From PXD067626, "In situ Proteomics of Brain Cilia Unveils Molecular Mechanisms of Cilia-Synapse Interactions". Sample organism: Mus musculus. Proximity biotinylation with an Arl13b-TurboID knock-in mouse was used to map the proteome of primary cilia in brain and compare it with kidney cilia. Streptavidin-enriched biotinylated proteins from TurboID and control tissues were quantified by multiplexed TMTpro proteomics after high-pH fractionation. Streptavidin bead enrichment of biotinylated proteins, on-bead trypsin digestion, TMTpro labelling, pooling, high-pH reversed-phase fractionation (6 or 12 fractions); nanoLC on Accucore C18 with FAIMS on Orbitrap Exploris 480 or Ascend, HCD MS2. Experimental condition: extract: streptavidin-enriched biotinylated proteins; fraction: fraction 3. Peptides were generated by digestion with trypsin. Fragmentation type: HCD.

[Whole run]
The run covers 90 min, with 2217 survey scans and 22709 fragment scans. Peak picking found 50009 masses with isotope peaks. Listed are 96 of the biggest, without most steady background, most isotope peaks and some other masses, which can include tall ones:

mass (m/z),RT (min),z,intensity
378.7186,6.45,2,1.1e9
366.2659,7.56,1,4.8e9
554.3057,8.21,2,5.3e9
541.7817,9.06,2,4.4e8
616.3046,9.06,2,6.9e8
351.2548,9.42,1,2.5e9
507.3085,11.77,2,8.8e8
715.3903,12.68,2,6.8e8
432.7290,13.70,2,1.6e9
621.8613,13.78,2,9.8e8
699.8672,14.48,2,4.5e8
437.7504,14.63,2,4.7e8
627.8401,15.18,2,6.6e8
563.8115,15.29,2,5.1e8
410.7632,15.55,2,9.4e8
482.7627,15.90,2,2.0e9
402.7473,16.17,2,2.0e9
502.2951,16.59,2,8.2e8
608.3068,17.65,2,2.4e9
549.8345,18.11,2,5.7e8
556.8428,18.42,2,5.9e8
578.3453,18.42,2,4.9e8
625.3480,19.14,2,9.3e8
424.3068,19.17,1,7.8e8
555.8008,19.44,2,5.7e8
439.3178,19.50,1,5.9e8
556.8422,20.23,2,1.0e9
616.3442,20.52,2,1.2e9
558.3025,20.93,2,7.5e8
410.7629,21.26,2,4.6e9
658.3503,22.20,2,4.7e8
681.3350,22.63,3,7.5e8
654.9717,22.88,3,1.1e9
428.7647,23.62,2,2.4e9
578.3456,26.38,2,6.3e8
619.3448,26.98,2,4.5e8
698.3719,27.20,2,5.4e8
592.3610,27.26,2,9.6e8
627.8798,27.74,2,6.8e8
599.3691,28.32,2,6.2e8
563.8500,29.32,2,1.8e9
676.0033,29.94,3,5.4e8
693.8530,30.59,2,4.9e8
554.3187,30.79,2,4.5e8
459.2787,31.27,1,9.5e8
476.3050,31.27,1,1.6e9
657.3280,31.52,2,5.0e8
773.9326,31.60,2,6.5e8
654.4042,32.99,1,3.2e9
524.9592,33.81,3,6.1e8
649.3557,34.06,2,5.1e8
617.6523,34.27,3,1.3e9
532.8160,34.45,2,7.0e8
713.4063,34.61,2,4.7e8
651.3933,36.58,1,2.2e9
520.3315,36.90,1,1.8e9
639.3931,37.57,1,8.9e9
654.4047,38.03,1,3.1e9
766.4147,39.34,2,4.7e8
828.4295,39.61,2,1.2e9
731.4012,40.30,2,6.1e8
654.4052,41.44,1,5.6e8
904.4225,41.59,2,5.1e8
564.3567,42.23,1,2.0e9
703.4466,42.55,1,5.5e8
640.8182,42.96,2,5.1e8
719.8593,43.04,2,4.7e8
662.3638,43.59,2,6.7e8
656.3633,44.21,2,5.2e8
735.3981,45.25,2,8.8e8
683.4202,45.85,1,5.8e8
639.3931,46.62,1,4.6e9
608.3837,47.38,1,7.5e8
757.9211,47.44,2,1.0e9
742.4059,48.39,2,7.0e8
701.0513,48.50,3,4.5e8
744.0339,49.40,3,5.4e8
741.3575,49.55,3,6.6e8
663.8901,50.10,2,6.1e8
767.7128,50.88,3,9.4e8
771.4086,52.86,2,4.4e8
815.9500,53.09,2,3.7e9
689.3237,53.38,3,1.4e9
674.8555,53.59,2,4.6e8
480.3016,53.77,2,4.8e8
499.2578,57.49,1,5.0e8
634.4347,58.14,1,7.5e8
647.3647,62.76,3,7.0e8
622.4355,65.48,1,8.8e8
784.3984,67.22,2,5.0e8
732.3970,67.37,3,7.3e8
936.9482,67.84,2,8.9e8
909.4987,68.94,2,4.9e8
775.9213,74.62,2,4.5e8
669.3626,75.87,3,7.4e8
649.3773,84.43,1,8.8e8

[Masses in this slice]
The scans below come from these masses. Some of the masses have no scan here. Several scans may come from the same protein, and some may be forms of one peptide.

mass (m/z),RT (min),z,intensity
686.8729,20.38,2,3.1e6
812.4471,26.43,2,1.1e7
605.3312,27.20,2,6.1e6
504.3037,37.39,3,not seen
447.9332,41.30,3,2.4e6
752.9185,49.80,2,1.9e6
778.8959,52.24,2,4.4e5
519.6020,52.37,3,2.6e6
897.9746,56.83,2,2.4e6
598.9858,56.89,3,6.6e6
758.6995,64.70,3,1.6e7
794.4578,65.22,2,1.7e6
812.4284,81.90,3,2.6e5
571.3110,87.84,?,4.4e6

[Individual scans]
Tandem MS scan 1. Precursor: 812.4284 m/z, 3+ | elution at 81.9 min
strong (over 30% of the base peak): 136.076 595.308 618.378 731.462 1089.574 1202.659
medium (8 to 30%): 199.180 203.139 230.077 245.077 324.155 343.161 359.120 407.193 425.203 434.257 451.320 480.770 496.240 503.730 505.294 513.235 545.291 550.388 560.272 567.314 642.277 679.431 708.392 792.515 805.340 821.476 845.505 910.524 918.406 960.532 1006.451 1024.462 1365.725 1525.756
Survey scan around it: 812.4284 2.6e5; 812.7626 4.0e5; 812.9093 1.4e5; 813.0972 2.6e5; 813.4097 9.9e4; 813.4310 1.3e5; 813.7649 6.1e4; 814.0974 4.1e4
Rank 1: [TMTpro]-EAILNDEIYC[Carbamidomethyl]PPETAVLLA
Probability correct: 99%
From: Radixin (Rdx, P26043)
Peak labels: immonium Y at 136.076; y2 at 203.139; internal-ND at 230.077; internal-DE at 245.077; internal-PPE at 324.155; internal-LND at 343.161; internal-NDE at 359.120; internal-PPET at 425.203; b1 at 434.257; internal-PPETA at 496.240; b2 at 505.294; internal-PPETAV at 595.308; b3 at 618.378; b4 at 731.462; b5 at 845.505; y9 at 910.524; b6 at 960.532; b7 at 1089.574; b8 at 1202.659; b9 at 1365.725; b10 at 1525.756

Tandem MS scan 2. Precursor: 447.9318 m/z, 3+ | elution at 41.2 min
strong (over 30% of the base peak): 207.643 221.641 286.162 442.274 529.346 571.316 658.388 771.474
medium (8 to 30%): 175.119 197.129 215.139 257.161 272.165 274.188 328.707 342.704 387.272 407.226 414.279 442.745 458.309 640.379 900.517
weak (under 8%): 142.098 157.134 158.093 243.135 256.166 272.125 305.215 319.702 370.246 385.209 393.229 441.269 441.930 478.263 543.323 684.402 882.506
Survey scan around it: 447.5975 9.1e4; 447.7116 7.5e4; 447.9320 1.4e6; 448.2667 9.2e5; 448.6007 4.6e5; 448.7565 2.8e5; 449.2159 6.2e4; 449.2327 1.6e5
Rank 1: [TMTpro]-HEIEAAIVR
Probability correct: 99%
From: Cullin-3 (Cul3, Q9JLV5)
Peak labels: y1-NH3 at 158.093; y1 at 175.119; internal-EI-CO at 215.139; b1^2 at 221.641; internal-EI at 243.135; internal-AAI at 256.166; y2-NH3 at 257.161; internal-EAA at 272.125; y2 at 274.188; b2^2 at 286.162; cleaved tag at 305.215; b3^2 at 342.704; y3-NH3 at 370.246; internal-IEAA at 385.209; y3 at 387.272; b4^2 at 407.226; a1 at 414.279; prec-H2O^3 at 441.930; b1 at 442.274; b5^2 at 442.745; y4 at 458.309; b6^2 at 478.263; y5 at 529.346; a2 at 543.323; b2 at 571.316; y6-H2O at 640.379; y6 at 658.388; b3 at 684.402; y7 at 771.474; y8-H2O at 882.506; y8 at 900.517

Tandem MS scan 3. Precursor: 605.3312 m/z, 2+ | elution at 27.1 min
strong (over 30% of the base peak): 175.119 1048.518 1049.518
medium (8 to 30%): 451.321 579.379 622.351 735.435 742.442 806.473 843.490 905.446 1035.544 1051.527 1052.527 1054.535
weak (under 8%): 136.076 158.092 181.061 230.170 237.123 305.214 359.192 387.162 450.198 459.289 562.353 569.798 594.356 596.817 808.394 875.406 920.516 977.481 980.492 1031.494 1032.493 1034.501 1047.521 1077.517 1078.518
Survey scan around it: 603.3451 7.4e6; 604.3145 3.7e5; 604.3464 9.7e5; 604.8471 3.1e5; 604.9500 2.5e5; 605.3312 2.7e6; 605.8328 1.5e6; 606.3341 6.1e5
Rank 1: [TMTpro]-PGYLANDR
Probability correct: 99%
From: Radixin (Rdx, P26043)
Peak labels: immonium Y at 136.076; y1-NH3 at 158.092; y1 at 175.119; cleaved tag at 305.214; y3-NH3 at 387.162; b2 at 459.289; a3 at 594.356; prec-NH3^2 at 596.817; b3 at 622.351; b4 at 735.435; b5 at 806.473; y7 at 808.394; b6 at 920.516; b7 at 1035.544

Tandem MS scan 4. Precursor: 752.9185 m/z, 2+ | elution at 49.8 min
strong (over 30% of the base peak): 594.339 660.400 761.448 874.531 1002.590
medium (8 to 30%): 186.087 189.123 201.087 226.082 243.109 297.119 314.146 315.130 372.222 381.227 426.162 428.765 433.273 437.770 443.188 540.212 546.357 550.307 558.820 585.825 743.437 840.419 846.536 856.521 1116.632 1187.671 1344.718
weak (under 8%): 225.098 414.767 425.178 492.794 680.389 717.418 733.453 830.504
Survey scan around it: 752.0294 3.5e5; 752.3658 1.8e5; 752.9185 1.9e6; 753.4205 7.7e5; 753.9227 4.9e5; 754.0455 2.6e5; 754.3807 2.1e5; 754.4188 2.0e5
Rank 1: [TMTpro]-QLNTIQNAEAV
Probability correct: 99%
From: 4-aminobutyrate aminotransferase, mitochondrial (Abat, P61922)
Peak labels: internal-NA at 186.087; y2 at 189.123; internal-AE at 201.087; internal-QN at 243.109; internal-NAE-H2O at 297.119; internal-QNA at 314.146; internal-NAE at 315.130; b1 at 433.273; internal-QNAE at 443.188; b2 at 546.357; b3 at 660.400; a4 at 733.453; b4-H2O at 743.437; b4 at 761.448; a5 at 846.536; b5-H2O at 856.521; b5 at 874.531; b6 at 1002.590; b7 at 1116.632; b8 at 1187.671

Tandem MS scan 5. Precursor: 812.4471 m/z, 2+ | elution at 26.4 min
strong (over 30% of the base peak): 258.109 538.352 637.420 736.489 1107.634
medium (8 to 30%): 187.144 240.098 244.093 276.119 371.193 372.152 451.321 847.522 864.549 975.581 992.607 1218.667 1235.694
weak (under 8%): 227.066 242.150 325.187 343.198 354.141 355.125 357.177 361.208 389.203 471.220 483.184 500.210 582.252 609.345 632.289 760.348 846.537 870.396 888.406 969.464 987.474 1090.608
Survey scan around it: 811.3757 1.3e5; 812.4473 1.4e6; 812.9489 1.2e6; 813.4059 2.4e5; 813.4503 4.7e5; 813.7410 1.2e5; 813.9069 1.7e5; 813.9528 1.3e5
Rank 1: SSTIQDQQVVSK[TMTpro]
Probability correct: 99%
From: Actin-binding protein WASF3 (Wasf3, Q8VHI6)
Peak labels: internal-IQ at 242.150; internal-QD at 244.093; b3-H2O at 258.109; b3 at 276.119; internal-TIQ-H2O at 325.187; internal-TIQ at 343.198; internal-IQD at 357.177; a4 at 361.208; b4-H2O at 371.193; internal-QDQ at 372.152; b4 at 389.203; y1 at 451.321; internal-DQQV at 471.220; internal-QDQQ at 500.210; y2 at 538.352; y8-H2O^2 at 609.345; b6 at 632.289; y3 at 637.420; y4 at 736.489; b7 at 760.348; y5-H2O at 846.537; y5-NH3 at 847.522; y5 at 864.549; b8-H2O at 870.396; b8 at 888.406; b9-H2O at 969.464; y6-NH3 at 975.581; b9 at 987.474; y6 at 992.607; y7-NH3 at 1090.608; y7 at 1107.634; y8-NH3 at 1218.667; y8 at 1235.694

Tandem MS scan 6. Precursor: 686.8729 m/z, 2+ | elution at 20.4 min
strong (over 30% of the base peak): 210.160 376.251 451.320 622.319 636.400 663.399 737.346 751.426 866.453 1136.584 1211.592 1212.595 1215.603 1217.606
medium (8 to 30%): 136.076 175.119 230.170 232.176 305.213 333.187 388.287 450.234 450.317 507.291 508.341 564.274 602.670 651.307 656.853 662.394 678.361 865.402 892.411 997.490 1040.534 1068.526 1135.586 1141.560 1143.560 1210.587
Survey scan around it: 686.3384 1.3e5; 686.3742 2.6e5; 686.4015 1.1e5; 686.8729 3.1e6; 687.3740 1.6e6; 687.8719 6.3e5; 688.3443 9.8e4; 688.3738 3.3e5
Rank 1: [TMTpro]-AMN[Deamidated]DQGK[TMTpro]
Probability correct: 99%
From: Prostaglandin E synthase 2 (Ptges2, Q8BWM0)
Peak labels: cleaved tag at 305.213; b1 at 376.251; y1 at 451.320; b2 at 507.291; y2 at 508.341; b3 at 622.319; y3 at 636.400; prec-NH3^2 at 678.361; b4 at 737.346; y4 at 751.426; b5 at 865.402; y5 at 866.453; y6 at 997.490

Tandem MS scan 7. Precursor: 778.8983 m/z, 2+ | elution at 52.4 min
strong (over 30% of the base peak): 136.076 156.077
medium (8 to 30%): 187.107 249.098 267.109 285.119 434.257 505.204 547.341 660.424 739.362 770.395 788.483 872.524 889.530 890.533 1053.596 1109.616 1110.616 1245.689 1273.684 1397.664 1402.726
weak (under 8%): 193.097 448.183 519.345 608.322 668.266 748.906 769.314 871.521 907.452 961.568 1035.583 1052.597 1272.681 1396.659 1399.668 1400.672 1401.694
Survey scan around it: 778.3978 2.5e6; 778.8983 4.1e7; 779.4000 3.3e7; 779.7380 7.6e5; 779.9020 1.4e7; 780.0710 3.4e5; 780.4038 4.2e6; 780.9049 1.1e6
Rank 1: [TMTpro]-EILQTYGYEH
Probability correct: 99%
From: Vacuolar protein sorting-associated protein 33A (Vps33a, Q9D2N9)
Peak labels: immonium Y at 136.076; y1 at 156.077; y2-H2O at 267.109; y2 at 285.119; b1 at 434.257; y3 at 448.183; y4 at 505.204; a2 at 519.345; b2 at 547.341; b3 at 660.424; y5 at 668.266; y6 at 769.314; b4 at 788.483; b5-H2O at 871.521; b5-H2O M+1 at 872.524; b5 at 889.530; b5 M+1 at 890.533; b6 at 1052.597; b7 at 1109.616; b8 at 1272.681

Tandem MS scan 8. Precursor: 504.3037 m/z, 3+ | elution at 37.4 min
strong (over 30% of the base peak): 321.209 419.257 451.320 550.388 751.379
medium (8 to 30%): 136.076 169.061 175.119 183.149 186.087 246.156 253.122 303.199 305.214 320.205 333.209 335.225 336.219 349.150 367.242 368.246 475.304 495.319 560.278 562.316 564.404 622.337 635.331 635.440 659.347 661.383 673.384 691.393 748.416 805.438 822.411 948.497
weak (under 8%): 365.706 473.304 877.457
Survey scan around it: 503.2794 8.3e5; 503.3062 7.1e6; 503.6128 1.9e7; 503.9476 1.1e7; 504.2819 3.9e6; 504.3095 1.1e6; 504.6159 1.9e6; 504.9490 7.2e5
Rank 1: [TMTpro]-STEEPIVK[TMTpro]
Probability correct: 95%
From: Cullin-3 (Cul3, Q9JLV5)
Peak labels: cleaved tag at 305.214; y1 at 451.320; y2 at 550.388; b3 at 622.337; b4 at 751.379

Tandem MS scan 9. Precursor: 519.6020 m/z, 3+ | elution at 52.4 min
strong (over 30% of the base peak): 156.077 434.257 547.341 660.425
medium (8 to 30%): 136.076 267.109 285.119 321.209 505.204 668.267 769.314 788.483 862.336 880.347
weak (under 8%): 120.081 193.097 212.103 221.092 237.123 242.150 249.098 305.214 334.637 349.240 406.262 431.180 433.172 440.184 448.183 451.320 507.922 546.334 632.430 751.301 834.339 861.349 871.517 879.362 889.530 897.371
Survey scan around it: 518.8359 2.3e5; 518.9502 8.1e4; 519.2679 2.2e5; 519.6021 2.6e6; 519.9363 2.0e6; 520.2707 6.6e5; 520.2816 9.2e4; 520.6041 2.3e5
Same neutral mass as scan 7, in a different charge state and at about the same time. Recurring here: that scan's b4, b5, y1, y2, y3, y4, y5 and y6.
Rank 1: [TMTpro]-EILQTYGYEH
Probability correct: 99%
From: Vacuolar protein sorting-associated protein 33A (Vps33a, Q9D2N9)
Peak labels: immonium Y at 136.076; y1 at 156.077; internal-YG-CO at 193.097; internal-YG at 221.092; internal-LQ at 242.150; y2-H2O at 267.109; y2 at 285.119; cleaved tag at 305.214; y5^2 at 334.637; a1 at 406.262; b1 at 434.257; y7-H2O^2 at 440.184; y3 at 448.183; y4 at 505.204; b2 at 547.341; a3 at 632.430; b3 at 660.425; y5 at 668.267; y6-H2O at 751.301; y6 at 769.314; b4 at 788.483; b5-H2O at 871.517; y7-H2O at 879.362; y7-NH3 at 880.347; b5 at 889.530; y7 at 897.371

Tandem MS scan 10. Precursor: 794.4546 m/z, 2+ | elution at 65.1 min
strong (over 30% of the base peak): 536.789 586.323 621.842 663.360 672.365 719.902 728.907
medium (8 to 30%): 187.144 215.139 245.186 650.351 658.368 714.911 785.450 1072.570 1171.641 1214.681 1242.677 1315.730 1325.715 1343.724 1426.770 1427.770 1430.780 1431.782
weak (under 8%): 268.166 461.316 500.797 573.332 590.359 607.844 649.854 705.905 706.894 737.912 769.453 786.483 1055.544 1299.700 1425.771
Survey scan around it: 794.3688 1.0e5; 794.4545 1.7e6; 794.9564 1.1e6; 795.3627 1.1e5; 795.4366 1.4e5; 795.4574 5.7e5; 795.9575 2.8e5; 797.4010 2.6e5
Rank 1: [TMTpro]-REPVGNDVATIL
Probability correct: 99%
From: Actin-binding protein WASF3 (Wasf3, Q8VHI6)
Peak labels: internal-TI-CO at 187.144; internal-TI at 215.139; y2 at 245.186; b1 at 461.316; b7^2 at 536.789; b2-NH3 at 573.332; b8^2 at 586.323; b2 at 590.359; b9^2 at 621.842; b10-H2O^2 at 663.360; b10^2 at 672.365; b11-H2O^2 at 719.902; b11^2 at 728.907; b4-NH3 at 769.453; prec-H2O^2 at 785.450; b4 at 786.483; b7-NH3 at 1055.544; b7 at 1072.570; b8 at 1171.641; a9 at 1214.681; b9 at 1242.677; a10 at 1315.730; b10-H2O at 1325.715; b10 at 1343.724

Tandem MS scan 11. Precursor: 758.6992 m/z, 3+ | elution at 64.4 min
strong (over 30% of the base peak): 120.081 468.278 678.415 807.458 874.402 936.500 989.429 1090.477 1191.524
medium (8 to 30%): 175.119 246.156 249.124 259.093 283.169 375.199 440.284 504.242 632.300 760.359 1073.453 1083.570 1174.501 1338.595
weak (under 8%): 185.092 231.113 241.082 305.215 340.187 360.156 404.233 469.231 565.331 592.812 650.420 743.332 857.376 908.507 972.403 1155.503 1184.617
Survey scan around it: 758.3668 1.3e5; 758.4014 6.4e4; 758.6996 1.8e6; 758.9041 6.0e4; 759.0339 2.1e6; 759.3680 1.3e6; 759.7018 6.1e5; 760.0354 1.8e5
Rank 1: [TMTpro]-YPLEEFTTDNQQEEAR
Probability correct: 99%
From: 4-aminobutyrate aminotransferase, mitochondrial (Abat, P61922)
Peak labels: immonium F at 120.081; y1 at 175.119; internal-FT-H2O at 231.113; internal-EE-H2O at 241.082; y2 at 246.156; internal-FT at 249.124; internal-EE at 259.093; cleaved tag at 305.215; internal-PLE at 340.187; y3 at 375.199; a1 at 440.284; b1 at 468.278; internal-PLEE at 469.231; y4 at 504.242; b2 at 565.331; y5 at 632.300; a3 at 650.420; b3 at 678.415; y6-NH3 at 743.332; y6 at 760.359; b4 at 807.458; y7-NH3 at 857.376; y7 at 874.402; a5 at 908.507; b5 at 936.500; y8-NH3 at 972.403; y8 at 989.429; y9-NH3 at 1073.453; b6 at 1083.570; y9 at 1090.477; y10-NH3 at 1174.501; b7 at 1184.617; y10 at 1191.524; y11 at 1338.595

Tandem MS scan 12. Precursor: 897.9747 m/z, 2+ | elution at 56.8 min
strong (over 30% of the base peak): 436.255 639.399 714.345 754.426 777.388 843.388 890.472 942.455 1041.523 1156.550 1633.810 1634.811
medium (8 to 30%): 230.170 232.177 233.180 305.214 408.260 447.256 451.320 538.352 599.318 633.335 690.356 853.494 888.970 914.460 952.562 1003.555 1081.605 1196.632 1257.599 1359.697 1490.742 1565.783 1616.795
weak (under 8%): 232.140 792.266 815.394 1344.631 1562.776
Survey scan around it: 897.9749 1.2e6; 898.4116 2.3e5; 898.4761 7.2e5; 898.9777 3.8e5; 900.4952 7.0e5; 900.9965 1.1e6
Rank 1: [TMTpro]-MYDEVVDTSK[TMTpro]
Probability correct: 99%
From: Acetoacetyl-CoA synthetase (Aacs, Q9D2R0)
Peak labels: cleaved tag at 305.214; a1 at 408.260; b1 at 436.255; y1 at 451.320; y2 at 538.352; b2 at 599.318; y3 at 639.399; b3 at 714.345; y4 at 754.426; a4 at 815.394; b4 at 843.388; y5 at 853.494; prec-H2O^2 at 888.970; a5 at 914.460; b5 at 942.455; y6 at 952.562; b6 at 1041.523; y7 at 1081.605; b7 at 1156.550; y8 at 1196.632; b8 at 1257.599; b9 at 1344.631; y9 at 1359.697

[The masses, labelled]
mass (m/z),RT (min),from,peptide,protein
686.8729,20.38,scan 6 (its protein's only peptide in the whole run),[TMTpro]-AMN[Deamidated]DQGK[TMTpro],Ptges2 (rests on one peptide)
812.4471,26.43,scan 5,SSTIQDQQVVSK[TMTpro],Wasf3
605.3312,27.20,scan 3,[TMTpro]-PGYLANDR,Rdx
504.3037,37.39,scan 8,[TMTpro]-STEEPIVK[TMTpro],Cul3
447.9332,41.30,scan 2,[TMTpro]-HEIEAAIVR,Cul3
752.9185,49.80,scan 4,[TMTpro]-QLNTIQNAEAV,Abat
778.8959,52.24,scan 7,[TMTpro]-EILQTYGYEH,Vps33a
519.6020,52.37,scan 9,[TMTpro]-EILQTYGYEH,Vps33a
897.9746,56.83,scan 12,[TMTpro]-MYDEVVDTSK[TMTpro],Aacs
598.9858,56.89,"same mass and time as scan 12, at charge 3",[TMTpro]-MYDEVVDTSK[TMTpro],Aacs
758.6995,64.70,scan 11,[TMTpro]-YPLEEFTTDNQQEEAR,Abat
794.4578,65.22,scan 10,[TMTpro]-REPVGNDVATIL,Wasf3
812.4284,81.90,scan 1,[TMTpro]-EAILNDEIYC[Carbamidomethyl]PPETAVLLA,Rdx
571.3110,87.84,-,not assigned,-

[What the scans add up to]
- Scans 1 and 3: 2 peptides of Radixin (Rdx, P26043). These scans cover residues 108-126 and 144-151 of its 583 residues.
- Scans 2 and 8: 2 peptides of Cullin-3 (Cul3, Q9JLV5). These scans cover residues 255-262 and 701-709 of its 768 residues.
- Scans 4 and 11: 2 peptides of 4-aminobutyrate aminotransferase, mitochondrial (Abat, P61922). These scans cover residues 61-71 and 253-268 of its 500 residues.
- Scans 5 and 10: 2 peptides of Actin-binding protein WASF3 (Wasf3, Q8VHI6). These scans cover residues 103-114 and 466-477 of its 501 residues.